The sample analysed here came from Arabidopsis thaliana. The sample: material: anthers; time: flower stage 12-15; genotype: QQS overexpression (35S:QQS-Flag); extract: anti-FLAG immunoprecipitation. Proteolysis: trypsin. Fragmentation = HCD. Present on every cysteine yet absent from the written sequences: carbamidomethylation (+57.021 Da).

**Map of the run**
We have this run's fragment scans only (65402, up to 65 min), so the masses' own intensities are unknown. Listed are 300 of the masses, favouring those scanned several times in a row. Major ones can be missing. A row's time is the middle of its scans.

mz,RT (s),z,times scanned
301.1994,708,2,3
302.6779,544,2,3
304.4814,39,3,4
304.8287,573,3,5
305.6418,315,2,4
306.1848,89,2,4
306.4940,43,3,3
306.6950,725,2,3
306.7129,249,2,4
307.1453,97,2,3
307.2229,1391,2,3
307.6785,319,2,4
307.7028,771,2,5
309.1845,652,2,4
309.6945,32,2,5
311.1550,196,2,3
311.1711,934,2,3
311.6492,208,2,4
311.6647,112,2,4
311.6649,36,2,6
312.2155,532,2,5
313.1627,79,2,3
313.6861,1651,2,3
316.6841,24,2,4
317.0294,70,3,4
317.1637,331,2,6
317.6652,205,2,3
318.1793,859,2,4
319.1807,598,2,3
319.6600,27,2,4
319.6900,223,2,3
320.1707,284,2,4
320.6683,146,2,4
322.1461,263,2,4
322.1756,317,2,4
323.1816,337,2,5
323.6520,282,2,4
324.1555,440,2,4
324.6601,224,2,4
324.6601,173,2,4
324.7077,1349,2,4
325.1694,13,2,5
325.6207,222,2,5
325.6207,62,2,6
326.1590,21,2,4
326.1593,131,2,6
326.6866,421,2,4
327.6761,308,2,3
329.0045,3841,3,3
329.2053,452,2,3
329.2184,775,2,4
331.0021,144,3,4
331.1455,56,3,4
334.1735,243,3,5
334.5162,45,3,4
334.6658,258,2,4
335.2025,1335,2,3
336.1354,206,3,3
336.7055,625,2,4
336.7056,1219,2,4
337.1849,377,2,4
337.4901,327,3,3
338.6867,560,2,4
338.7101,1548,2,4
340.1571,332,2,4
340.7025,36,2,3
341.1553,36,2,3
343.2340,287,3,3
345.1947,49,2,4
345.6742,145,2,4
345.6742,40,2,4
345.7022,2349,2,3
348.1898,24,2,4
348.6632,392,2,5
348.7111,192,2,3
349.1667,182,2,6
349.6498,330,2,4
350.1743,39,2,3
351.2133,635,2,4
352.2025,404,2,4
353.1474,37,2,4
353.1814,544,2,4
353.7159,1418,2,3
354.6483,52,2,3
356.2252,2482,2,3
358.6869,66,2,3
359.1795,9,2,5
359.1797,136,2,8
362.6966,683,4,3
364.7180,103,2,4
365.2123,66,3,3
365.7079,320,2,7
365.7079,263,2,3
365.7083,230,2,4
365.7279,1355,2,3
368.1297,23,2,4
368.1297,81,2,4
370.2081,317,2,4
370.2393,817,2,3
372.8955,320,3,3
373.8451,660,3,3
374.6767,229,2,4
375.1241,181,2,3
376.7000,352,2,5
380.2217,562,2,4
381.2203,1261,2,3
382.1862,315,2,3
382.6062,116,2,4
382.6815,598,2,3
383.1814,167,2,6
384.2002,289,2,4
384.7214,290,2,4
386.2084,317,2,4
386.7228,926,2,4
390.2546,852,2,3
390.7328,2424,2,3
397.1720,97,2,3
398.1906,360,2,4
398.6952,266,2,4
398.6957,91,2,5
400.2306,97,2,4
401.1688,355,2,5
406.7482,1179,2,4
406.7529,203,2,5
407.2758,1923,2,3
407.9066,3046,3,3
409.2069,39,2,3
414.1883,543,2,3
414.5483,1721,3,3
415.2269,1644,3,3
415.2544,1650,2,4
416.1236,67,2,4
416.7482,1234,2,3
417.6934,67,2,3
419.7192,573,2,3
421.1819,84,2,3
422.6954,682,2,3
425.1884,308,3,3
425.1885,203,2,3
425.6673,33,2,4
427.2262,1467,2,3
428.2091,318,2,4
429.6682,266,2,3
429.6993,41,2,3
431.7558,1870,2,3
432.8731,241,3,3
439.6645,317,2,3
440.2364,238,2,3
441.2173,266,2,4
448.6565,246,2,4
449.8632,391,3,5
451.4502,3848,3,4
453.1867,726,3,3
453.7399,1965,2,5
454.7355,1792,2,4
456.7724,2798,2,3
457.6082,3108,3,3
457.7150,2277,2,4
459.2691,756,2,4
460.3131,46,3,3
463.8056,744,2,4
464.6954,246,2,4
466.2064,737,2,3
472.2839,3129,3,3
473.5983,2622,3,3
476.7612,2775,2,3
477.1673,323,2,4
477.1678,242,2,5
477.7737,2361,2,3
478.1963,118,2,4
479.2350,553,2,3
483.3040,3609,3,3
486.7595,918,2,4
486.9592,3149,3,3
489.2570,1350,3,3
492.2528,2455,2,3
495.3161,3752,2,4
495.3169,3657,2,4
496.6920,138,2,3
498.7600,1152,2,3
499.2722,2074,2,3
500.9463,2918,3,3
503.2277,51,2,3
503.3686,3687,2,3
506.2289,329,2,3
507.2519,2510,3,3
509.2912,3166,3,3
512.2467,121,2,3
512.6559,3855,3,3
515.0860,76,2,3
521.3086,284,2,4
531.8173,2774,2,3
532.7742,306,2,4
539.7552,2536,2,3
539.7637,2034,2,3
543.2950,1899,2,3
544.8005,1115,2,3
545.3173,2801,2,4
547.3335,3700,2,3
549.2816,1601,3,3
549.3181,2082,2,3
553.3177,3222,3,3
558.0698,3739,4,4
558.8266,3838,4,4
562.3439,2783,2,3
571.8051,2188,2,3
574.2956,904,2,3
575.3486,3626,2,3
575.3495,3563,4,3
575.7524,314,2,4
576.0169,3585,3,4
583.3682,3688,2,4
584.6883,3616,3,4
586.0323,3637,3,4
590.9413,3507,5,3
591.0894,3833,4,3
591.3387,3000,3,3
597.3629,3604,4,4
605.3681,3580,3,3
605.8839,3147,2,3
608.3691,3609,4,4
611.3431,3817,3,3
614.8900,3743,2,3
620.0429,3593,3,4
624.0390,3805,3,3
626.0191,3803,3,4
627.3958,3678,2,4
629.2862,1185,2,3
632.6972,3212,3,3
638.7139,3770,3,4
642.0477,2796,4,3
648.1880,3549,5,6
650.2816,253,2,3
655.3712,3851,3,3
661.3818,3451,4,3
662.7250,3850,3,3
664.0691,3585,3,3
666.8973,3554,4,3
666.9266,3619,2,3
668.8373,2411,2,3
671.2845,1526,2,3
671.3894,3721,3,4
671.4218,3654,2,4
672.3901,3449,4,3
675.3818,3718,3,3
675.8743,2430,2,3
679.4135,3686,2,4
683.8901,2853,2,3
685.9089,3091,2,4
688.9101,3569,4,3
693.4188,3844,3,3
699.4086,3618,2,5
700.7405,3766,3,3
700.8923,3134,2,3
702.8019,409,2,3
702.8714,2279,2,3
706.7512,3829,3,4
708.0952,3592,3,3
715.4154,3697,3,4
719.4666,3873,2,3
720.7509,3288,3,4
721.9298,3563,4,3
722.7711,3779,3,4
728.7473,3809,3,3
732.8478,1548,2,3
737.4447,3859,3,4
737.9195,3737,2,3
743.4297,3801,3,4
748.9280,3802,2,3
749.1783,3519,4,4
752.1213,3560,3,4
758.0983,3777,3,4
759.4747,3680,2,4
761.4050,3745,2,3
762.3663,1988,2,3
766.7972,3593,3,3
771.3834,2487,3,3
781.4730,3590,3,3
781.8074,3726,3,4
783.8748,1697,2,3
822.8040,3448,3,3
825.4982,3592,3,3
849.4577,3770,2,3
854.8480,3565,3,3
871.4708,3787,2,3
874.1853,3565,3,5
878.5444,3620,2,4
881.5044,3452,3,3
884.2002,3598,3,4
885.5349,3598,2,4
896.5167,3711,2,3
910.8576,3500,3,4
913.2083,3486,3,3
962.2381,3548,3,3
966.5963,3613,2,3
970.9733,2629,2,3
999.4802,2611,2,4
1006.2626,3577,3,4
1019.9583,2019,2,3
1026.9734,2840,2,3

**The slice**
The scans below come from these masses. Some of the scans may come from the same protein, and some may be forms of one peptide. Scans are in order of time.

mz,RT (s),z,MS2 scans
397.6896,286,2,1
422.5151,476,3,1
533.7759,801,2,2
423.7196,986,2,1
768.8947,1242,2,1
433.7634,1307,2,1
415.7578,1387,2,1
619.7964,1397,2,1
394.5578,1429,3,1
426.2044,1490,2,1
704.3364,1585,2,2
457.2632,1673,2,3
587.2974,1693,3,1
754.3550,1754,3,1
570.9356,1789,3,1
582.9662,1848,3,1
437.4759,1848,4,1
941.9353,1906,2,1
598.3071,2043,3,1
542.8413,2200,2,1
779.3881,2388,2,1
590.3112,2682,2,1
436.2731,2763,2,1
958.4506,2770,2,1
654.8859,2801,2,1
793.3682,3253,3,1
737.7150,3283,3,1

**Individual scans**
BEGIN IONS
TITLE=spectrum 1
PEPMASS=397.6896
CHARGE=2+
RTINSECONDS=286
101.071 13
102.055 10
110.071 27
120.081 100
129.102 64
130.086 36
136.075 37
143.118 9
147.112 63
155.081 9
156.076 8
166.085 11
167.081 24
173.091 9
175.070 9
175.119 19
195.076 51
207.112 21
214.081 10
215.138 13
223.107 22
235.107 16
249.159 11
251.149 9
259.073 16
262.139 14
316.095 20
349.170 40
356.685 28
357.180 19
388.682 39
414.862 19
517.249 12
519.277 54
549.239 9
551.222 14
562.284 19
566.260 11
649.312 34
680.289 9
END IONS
Possible sequences:
  QM(+15.99)GLSDK (confident, 98%)
Peak identities: y1 (147.112), y2 (262.139), y3 (349.170), y5 (519.277), y1-H2O (129.102), y1-NH3 (130.086), b2-NH3 (259.073), b3-NH3 (316.095), a1 (101.071), parent-H2O 2+ (388.682)

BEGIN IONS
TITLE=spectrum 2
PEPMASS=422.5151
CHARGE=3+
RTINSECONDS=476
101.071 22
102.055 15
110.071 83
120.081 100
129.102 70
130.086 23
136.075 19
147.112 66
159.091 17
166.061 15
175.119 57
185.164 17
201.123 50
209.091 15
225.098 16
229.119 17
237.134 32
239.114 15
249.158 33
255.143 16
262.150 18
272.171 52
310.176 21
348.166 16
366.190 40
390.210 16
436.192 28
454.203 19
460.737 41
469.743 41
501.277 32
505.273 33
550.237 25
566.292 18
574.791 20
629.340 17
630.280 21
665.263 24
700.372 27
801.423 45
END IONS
Possible sequences:
  HSAGTFDCQSR (confident, 99%)
Peak identities: y1 (175.119), y2 (262.150), y3 (390.210), y4 (550.237), y5 (665.263), b2 (225.098), b5 (454.203), b5-H2O (436.192), Imm-Q (101.071), Imm-H (110.071), Imm-F (120.081)

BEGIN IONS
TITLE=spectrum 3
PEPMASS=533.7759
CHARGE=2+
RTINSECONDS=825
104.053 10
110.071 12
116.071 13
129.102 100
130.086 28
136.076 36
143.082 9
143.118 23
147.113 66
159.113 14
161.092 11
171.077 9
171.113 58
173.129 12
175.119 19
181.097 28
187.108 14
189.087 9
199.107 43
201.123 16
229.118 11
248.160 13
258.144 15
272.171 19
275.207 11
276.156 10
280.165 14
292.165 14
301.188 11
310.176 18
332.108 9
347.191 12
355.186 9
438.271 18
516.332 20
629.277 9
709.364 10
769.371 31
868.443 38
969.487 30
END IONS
Possible sequences:
  PTVSEDYKK (confident, 99%)
Peak identities: y1 (147.113), y2 (275.207), y3 (438.271), y6 (769.371), y7 (868.443), y8 (969.487), b2 (199.107), b6 (629.277), y1-H2O (129.102), y1-NH3 (130.086), b2-H2O (181.097), b3-H2O (280.165), a2 (171.113), int VS-CO (159.113), int TV-CO (173.129), int VS (187.108), int TV (201.123), int YK (292.165), int SED (332.108), Imm-Y (136.076)

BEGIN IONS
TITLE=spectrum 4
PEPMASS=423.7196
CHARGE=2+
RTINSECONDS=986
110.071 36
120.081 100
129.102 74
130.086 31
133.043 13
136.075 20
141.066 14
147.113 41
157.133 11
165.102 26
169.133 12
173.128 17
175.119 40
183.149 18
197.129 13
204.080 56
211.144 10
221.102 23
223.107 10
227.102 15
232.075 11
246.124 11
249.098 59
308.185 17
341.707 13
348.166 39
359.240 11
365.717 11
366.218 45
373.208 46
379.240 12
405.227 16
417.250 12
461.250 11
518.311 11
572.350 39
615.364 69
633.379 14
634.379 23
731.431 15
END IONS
Possible sequences:
  CAPIMVR (probable, 95%)
Peak identities: y1 (175.119), y3 (405.227), y4 (518.311), y5 (615.364), y5 2+ (308.185), b2 (232.075), a1 (133.043), a2 (204.080)

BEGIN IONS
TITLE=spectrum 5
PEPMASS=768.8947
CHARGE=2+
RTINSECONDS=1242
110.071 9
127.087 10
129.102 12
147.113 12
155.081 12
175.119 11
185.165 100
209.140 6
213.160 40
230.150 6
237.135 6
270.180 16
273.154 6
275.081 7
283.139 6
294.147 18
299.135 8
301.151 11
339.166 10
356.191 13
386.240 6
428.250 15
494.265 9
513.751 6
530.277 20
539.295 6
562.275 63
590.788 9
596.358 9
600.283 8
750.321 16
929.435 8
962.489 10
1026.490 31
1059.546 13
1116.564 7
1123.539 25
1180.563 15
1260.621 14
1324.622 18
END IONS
Possible sequences:
  VIGSGPPGTNYTVM(+15.99)K (confident, 99%)
Peak identities: y1 (147.113), y2 (294.147), y4 (494.265), y8 (929.435), y9 (1026.490), y9 2+ (513.751), y10 (1123.539), y10 2+ (562.275), y11 (1180.563), y11 2+ (590.788), y13 (1324.622), b2 (213.160), b3 (270.180), y1-H2O (129.102), y2-CH4SO (230.150), y9-CH4SO (962.489), y10-CH4SO (1059.546), y10-CH4SO 2+ (530.277), y11-CH4SO (1116.564), y13-CH4SO (1260.621), a2 (185.165), int GP-CO (127.087), int GP (155.081), int GSGP (299.135), int SGPP (339.166)

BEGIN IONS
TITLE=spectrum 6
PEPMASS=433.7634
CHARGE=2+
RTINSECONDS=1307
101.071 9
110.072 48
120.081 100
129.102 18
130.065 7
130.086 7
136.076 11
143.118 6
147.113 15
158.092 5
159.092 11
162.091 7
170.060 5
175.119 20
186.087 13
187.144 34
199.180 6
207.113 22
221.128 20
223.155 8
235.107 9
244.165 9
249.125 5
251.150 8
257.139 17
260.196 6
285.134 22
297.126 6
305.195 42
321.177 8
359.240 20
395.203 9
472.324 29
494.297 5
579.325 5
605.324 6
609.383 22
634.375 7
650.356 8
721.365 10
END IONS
Possible sequences:
  SGIHIALR (confident, 99%)
Peak identities: y1 (175.119), y3 (359.240), y4 (472.324), y5 (609.383), y5 2+ (305.195), b4 (395.203), b6 (579.325), y1-NH3 (158.092), Imm-H (110.072)

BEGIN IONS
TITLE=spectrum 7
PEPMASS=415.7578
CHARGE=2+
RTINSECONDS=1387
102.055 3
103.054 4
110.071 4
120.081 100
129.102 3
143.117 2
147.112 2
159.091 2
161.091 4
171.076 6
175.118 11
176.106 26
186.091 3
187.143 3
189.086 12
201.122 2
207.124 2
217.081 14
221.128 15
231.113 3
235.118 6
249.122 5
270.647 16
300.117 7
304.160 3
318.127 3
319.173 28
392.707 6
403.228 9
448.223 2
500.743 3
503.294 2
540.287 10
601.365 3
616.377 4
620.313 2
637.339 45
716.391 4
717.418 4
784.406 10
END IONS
Possible sequences:
  ITLQSIR (likely, 80%)
Peak identities: y1 (175.118), y4 (503.294), y5 (616.377), y6 (717.418), a2 (187.143)

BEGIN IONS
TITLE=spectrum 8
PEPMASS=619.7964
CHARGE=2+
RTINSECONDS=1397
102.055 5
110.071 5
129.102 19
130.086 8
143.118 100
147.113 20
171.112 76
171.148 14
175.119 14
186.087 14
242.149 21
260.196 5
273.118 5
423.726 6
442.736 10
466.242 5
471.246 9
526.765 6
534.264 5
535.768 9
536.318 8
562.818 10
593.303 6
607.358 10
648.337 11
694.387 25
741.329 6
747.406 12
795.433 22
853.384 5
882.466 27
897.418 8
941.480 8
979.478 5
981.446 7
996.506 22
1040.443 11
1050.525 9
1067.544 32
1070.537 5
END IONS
Possible sequences:
  VVSGDFCEGIR (possible, 60%)
Peak identities: y1 (175.119), y9 (1040.443), a2 (171.148), Imm-E (102.055)
Another precursor seems to contribute: AVANSTSATFLR, 2+, precursor 619.33. Ions: b2 (171.112), b3 (242.149), y4 (536.318), y5 (607.358), y6 (694.387), y7 (795.433), y8 (882.466), y9 (996.506), y10 (1067.544)

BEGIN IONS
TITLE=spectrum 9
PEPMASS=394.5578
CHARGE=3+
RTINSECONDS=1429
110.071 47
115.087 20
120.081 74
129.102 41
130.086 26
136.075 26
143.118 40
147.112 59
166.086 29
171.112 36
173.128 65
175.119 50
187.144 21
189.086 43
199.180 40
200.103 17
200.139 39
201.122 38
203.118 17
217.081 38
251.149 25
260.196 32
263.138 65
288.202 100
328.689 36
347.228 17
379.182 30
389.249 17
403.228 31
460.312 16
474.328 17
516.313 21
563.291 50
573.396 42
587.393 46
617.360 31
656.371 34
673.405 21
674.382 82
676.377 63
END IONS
Possible sequences:
  AAIHALTDTLR (possible, 55%)
  GLGAIPSYYLK (unlikely, 5%)
Peak identities for the first candidate: y1 (175.119), y2 (288.202), y3 (389.249), a2 (115.087), Imm-H (110.071)

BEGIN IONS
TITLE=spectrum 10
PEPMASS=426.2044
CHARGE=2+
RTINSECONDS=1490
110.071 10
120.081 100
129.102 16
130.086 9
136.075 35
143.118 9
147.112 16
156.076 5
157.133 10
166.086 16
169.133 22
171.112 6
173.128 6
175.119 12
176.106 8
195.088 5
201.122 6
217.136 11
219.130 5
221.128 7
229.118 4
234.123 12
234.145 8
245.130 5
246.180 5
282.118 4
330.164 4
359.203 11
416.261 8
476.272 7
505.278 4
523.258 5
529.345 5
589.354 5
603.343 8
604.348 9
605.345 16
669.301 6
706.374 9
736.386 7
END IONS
Possible sequences:
  GHSLQYF (possible, 55%)
Peak identities: y1 (166.086), b2 (195.088), b3 (282.118), b5 (523.258), b6-NH3 (669.301), Imm-H (110.071), Imm-F (120.081), Imm-Y (136.075)

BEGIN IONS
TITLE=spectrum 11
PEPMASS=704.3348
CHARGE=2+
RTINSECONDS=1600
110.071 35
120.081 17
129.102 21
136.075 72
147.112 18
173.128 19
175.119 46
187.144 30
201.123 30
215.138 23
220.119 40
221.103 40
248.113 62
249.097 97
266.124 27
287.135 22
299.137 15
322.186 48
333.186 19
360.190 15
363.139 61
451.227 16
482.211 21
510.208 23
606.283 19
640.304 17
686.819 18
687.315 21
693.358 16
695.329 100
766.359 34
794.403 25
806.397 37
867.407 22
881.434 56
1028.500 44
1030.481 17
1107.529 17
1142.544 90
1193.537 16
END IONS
Possible sequences:
  QHNFSTIEEFR (confident, 99%)
Peak identities: y1 (175.119), y2 (322.186), y3 (451.227), y5 (693.358), y6 (794.403), y7 (881.434), y8 (1028.500), y9 (1142.544), y10 2+ (640.304), b2 (266.124), b2-H2O (248.113), b2-NH3 (249.097), b3-NH3 (363.139), b4-NH3 (510.208), parent-H2O 2+ (695.329), int TI-CO (187.144), int TI (215.138), Imm-H (110.071), Imm-F (120.081)

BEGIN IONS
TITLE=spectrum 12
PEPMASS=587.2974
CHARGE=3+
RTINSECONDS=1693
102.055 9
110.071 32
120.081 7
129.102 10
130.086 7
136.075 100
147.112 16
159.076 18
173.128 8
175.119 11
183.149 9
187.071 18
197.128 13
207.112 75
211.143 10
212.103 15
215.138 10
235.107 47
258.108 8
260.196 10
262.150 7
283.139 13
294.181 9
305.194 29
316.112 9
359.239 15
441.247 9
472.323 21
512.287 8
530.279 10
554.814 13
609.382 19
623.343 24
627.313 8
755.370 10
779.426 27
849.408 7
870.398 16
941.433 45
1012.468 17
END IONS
Relative to scan 6, the neutral mass is about 893.36 Da heavier. The peaks in common include scan 6's y1, y3, y4, y5 and y5 2+.
Possible sequences:
  DAEQAHGANSGIHIALR (confident, 99%)
Peak identities: y1 (175.119), y3 (359.239), y4 (472.323), y5 (609.382), y5 2+ (305.194), y11 2+ (554.814), y12 2+ (623.343), b2 (187.071), b3 (316.112), a2 (159.076), Imm-E (102.055), Imm-H (110.071)

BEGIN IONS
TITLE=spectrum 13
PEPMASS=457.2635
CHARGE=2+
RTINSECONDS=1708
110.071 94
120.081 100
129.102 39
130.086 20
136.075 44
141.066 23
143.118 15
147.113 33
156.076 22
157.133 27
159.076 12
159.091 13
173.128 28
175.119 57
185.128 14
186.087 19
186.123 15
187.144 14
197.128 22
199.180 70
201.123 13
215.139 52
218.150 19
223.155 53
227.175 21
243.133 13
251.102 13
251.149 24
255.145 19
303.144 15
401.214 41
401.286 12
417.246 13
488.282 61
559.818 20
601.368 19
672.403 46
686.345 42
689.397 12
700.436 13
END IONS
Possible sequences:
  IVPDGVNAK as its M+1 isotope (unlikely, 30%)
  LLGLDPER as its M+1 isotope (unlikely, 20%)
The evidence is split between these peptides.
Peak identities for the first candidate: y1 (147.113), y2 (218.150), y5 (488.282), y1-H2O (129.102), y1-NH3 (130.086), y2-NH3 (201.123)

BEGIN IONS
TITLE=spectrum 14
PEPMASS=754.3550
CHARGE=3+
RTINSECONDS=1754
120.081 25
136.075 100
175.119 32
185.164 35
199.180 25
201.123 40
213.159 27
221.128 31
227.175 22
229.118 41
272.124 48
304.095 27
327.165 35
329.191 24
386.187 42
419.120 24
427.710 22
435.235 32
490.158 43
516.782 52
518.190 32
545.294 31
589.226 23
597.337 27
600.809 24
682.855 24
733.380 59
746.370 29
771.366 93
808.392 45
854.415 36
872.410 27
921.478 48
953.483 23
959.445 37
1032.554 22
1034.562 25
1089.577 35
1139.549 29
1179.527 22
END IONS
Possible sequences:
  TLRPEPCVEGYSTPGGYSYK (probable, 90%)
Peak identities: y7 (771.366), y7 2+ (386.187), y8 (872.410), y9 (959.445), y11 (1179.527), b5 (597.337), b7 (854.415), b7 2+ (427.710), b8 (953.483), b10 (1139.549), y4-NH3 2+ (272.124), Imm-Y (136.075)

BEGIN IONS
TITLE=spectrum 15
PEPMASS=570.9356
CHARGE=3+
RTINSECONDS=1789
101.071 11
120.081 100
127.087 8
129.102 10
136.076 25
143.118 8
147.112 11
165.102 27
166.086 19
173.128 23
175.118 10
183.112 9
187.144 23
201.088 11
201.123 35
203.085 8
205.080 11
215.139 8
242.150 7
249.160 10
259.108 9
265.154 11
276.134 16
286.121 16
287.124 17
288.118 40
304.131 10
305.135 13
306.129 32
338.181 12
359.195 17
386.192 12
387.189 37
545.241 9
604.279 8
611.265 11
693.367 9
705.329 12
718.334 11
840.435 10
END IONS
Possible sequences:
  FQTLDQCLTHEYR (confident, 99%)
Peak identities: y1 (175.118), y2 (338.181), y4 (604.279), y5 (705.329), y9 2+ (611.265), y11 2+ (718.334), b2 (276.134), y8-NH3 2+ (545.241), b2-NH3 (259.108), Imm-Q (101.071), Imm-F (120.081), Imm-Y (136.076)

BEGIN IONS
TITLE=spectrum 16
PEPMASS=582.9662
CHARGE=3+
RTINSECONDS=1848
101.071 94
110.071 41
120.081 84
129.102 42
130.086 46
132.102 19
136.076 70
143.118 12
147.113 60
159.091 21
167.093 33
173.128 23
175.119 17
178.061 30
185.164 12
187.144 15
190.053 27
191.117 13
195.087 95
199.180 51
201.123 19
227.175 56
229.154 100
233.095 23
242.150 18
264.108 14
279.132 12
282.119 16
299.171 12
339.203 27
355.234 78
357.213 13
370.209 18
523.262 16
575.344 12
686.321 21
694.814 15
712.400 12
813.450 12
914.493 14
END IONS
Possible sequences:
  GHSLQYFTTHTDLVK (confident, 99%)
Peak identities: y1 (147.113), y5 (575.344), y6 (712.400), y7 (813.450), y8 (914.493), b2 (195.087), b3 (282.119), b5 (523.262), b6 (686.321), b12 2+ (694.814), y1-H2O (129.102), y1-NH3 (130.086), y2-NH3 (229.154), b3-H2O (264.108), a2 (167.093), int SL-CO (173.128), int SL (201.123), int LQ (242.150), Imm-Q (101.071), Imm-H (110.071), Imm-F (120.081), Imm-Y (136.076)

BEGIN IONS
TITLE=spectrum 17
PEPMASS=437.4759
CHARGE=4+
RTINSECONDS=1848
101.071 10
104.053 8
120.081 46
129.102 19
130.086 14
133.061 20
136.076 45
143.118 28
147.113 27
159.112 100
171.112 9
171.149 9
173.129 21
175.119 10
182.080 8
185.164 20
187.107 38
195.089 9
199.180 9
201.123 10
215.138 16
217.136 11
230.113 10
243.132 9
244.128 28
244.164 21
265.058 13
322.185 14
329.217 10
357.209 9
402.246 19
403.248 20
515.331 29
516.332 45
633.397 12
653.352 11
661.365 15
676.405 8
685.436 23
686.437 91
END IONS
Possible sequences:
  GHSLQYFTTHTDLVK (possible, 60%)
Peak identities: y1 (147.113), b2 (195.089), y1-H2O (129.102), y1-NH3 (130.086), Imm-Q (101.071), Imm-F (120.081), Imm-Y (136.076)

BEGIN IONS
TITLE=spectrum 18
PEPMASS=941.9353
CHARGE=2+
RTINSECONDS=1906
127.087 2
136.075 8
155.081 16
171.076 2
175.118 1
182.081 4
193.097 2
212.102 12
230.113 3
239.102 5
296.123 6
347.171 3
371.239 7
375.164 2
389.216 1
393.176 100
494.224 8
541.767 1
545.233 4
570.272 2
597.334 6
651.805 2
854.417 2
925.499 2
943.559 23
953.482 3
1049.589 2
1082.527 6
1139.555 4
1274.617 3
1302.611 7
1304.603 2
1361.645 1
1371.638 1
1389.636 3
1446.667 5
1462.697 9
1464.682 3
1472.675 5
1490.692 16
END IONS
Relative to scan 14, this peptide measures about 378.19 Da lighter. Shared peaks include scan 14's b5, b7, b8 and b10. Shifted by that mass: that scan's y7 to 393.176 (y4 here), y8 to 494.224 (y5 here).
Possible sequences:
  TLRPEPCVEGYSTPGGY (confident, 99%)
Peak identities: y1 (182.081), y2 (239.102), y3 (296.123), y4 (393.176), y5 (494.224), b3 (371.239), b5 (597.334), b7 (854.417), b8 (953.482), b9 (1082.527), b9 2+ (541.767), b10 (1139.555), b10 2+ (570.272), b11 (1302.611), b11 2+ (651.805), b12 (1389.636), b13 (1490.692), y4-H2O (375.164), b12-H2O (1371.638), b13-H2O (1472.675), a11 (1274.617), a12 (1361.645), a13 (1462.697), int PG-CO (127.087), int PG (155.081), int PGG (212.102), Imm-Y (136.075)

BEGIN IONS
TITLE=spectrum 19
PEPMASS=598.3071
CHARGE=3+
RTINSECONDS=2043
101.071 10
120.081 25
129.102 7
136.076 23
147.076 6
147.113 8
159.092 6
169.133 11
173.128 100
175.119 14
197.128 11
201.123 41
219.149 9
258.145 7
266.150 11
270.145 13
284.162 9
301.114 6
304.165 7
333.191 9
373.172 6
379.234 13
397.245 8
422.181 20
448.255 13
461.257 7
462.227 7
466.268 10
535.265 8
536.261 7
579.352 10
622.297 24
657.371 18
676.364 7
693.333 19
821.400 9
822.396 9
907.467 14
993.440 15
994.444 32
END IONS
Possible sequences:
  VFGVAPGSTETATLEASR (probable, 90%)
Peak identities: y1 (175.119), y3 (333.191), y4 (462.227), y6 (676.364), b3 (304.165), a2 (219.149), Imm-F (120.081)

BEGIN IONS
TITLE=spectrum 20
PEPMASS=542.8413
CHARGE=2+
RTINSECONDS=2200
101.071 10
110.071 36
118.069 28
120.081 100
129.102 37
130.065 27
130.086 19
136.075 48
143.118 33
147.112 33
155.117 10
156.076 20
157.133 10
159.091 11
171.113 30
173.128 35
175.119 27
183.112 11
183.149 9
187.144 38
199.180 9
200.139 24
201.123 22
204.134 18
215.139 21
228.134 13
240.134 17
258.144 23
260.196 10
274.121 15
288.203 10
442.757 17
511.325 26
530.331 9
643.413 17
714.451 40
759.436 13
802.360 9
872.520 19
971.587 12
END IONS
Possible sequences:
  LGSIAIQAALK (confident, 99%)
Peak identities: y1 (147.112), y2 (260.196), y5 (530.331), y6 (643.413), y7 (714.451), y10 (971.587), b2 (171.113), b3 (258.144), y1-H2O (129.102), y1-NH3 (130.086), b3-H2O (240.134), a2 (143.118), Imm-Q (101.071)

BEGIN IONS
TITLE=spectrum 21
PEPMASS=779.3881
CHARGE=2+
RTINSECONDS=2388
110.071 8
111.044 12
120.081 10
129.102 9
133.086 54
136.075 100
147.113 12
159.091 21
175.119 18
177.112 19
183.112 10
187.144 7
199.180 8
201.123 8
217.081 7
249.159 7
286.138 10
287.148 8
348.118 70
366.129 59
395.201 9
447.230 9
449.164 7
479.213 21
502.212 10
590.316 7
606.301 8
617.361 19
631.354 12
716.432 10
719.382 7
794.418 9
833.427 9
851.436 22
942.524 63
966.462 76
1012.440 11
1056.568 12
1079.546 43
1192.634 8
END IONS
Possible sequences:
  LGDTDNPEVSELLR (probable, 90%)
Peak identities: y1 (175.119), y5 (617.361), y6 (716.432), y8 (942.524), y9 (1056.568), b3 (286.138), b5 (502.212)

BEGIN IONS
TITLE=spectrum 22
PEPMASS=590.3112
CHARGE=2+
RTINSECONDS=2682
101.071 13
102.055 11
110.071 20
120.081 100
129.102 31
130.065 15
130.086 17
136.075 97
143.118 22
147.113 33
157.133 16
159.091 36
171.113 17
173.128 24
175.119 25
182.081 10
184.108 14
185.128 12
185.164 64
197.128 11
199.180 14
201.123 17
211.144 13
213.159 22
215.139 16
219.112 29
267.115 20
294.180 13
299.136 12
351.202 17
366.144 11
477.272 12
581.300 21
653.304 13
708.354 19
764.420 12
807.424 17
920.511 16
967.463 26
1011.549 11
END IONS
Possible sequences:
  QMLVELDGFK (confident, 99%)
Peak identities: y1 (147.113), y2 (294.180), y3 (351.202), y6 (708.354), y7 (807.424), y8 (920.511), y1-H2O (129.102), y1-NH3 (130.086), a1 (101.071), parent-H2O 2+ (581.300), Imm-E (102.055), Imm-F (120.081)

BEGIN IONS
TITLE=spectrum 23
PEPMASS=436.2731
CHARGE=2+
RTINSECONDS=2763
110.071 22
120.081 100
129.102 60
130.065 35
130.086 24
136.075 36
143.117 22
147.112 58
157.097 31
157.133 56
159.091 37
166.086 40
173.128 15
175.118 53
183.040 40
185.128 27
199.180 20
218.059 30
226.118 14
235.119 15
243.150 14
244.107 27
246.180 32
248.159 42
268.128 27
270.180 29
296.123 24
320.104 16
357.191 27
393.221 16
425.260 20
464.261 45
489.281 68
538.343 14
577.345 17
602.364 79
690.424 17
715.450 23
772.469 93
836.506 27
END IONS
Possible sequences:
  VGILGWVK (confident, 99%)
Peak identities: y1 (147.112), y2 (246.180), y4 (489.281), y5 (602.364), y6 (715.450), y7 (772.469), b2 (157.097), b3 (270.180), y1-NH3 (130.086), a2 (129.102), int LGW (357.191), Imm-W (159.091)

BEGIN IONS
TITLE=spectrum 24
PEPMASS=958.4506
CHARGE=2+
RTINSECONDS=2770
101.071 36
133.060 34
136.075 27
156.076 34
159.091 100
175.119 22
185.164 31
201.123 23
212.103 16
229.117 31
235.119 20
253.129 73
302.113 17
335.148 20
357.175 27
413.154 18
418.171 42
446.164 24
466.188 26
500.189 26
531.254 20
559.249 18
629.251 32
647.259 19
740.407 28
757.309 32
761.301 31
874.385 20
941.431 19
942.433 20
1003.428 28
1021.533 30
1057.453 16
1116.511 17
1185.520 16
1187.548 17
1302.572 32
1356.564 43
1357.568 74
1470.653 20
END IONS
Possible sequences:
  VEQTGVDALEINFSCPH (confident, 99%)
Peak identities: y1 (156.076), y2 (253.129), y3 (413.154), y4 (500.189), y5 (647.259), y6 (761.301), y7 (874.385), y8 (1003.428), y9 (1116.511), y10 (1187.548), y11 (1302.572), b2 (229.117), b3 (357.175), y2-H2O (235.119), y5-H2O (629.251), a2 (201.123), Imm-Q (101.071)

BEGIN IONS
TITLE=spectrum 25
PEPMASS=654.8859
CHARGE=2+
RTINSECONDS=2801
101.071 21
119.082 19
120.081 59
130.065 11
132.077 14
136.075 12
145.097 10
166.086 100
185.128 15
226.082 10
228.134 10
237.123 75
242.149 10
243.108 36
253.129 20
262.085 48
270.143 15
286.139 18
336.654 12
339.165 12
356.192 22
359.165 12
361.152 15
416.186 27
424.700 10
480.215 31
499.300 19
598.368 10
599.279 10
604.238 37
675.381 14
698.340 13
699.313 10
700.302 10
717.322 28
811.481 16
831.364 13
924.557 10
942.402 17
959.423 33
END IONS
Possible sequences:
  GIDVINVVPGGIR (likely, 80%)
Peak identities: y5 (499.300), y6 (598.368), y8 (811.481), y9 (924.557), b3 (286.139)

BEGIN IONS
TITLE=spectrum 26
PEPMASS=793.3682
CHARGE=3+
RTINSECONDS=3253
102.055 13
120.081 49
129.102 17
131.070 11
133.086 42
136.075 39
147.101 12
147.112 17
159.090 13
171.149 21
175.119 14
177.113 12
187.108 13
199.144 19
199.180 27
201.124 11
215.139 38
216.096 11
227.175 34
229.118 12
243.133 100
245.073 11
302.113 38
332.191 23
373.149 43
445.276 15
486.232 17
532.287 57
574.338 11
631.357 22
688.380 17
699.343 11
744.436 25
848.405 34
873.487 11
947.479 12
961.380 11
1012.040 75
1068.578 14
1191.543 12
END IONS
Possible sequences:
  MGAAVGQDCALLDEVCGWINAK (probable, 90%)
Peak identities: y1 (147.112), y3 (332.191), y4 (445.276), y5 (631.357), y6 (688.380), y7 (848.405), y8 (947.479), y10 (1191.543), b10 (961.380), y1-H2O (129.102), y2-NH3 (201.124), Imm-E (102.055), Imm-W (159.090)

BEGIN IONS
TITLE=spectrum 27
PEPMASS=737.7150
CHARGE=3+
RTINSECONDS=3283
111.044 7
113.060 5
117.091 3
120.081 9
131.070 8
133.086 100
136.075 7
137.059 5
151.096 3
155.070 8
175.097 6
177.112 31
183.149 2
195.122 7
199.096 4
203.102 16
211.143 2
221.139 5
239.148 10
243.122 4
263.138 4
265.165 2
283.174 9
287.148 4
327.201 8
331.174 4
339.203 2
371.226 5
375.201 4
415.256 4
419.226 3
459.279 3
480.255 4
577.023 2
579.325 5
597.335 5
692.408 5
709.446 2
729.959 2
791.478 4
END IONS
Possible sequences: no peptide assigned

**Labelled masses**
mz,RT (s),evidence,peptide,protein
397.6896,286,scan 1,QM(+15.99)GLSDK,APX1
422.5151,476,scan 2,HSAGTFDCQSR,APX1
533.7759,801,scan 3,PTVSEDYKK,APX1
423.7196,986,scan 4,CAPIMVR,APX1
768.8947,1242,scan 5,VIGSGPPGTNYTVM(+15.99)K,PYD1
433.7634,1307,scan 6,SGIHIALR,APX1
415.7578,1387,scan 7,ITLQSIR (uncertain),"At4g31810, if the peptide is right"
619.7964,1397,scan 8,VVSGDFCEGIR (uncertain),"At4g31810, if the peptide is right"
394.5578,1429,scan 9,AAIHALTDTLR (uncertain),"hypothetical protein (A0A7G2F6F4), if the peptide is right"
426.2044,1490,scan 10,GHSLQYF (uncertain),"PYD1, if the peptide is right"
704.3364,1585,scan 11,QHNFSTIEEFR,PYD1
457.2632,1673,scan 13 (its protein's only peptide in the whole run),IVPDGVNAK as its M+1 isotope (only a guess),"RPL10C (or a close relative), if the peptide is right (rests on one peptide)"
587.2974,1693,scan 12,DAEQAHGANSGIHIALR,APX1
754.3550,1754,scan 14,TLRPEPCVEGYSTPGGYSYK,PYD1
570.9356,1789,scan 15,FQTLDQCLTHEYR,At4g31810
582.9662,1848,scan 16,GHSLQYFTTHTDLVK,PYD1
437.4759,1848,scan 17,GHSLQYFTTHTDLVK (uncertain),"PYD1, if the peptide is right"
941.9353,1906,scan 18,TLRPEPCVEGYSTPGGY,PYD1
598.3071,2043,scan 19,VFGVAPGSTETATLEASR,PP2AB1
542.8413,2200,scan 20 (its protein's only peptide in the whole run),LGSIAIQAALK,ACCT1 (rests on one peptide)
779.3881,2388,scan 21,LGDTDNPEVSELLR,COG6
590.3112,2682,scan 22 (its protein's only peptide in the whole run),QMLVELDGFK,FTSH4 (rests on one peptide)
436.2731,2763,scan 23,VGILGWVK,FAD6
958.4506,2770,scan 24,VEQTGVDALEINFSCPH,PYD1
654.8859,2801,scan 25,GIDVINVVPGGIR (uncertain),"hypothetical protein (A0A7G2F6F4), if the peptide is right"
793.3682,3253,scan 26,MGAAVGQDCALLDEVCGWINAK,PYD1
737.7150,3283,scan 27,unknown,-

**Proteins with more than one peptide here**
- Scans 1, 2, 3, 4, 6 and 12: 6 peptides of L-ascorbate peroxidase 1, cytosolic (APX1, Q05431). These scans cover residues 6-14, 32-38, 42-52, 63-79 and 148-154 of its 250 residues.
- Scans 5, 11, 14, 16, 18, 24 and 26: 7 peptides of Dihydropyrimidine dehydrogenase (NADP(+)), chloroplastic (PYD1, Q9LVI9). These scans cover residues 66-80, 177-193, 200-221, 268-287 and 364-389 of its 426 residues. Scans 10 and 17 may belong here too.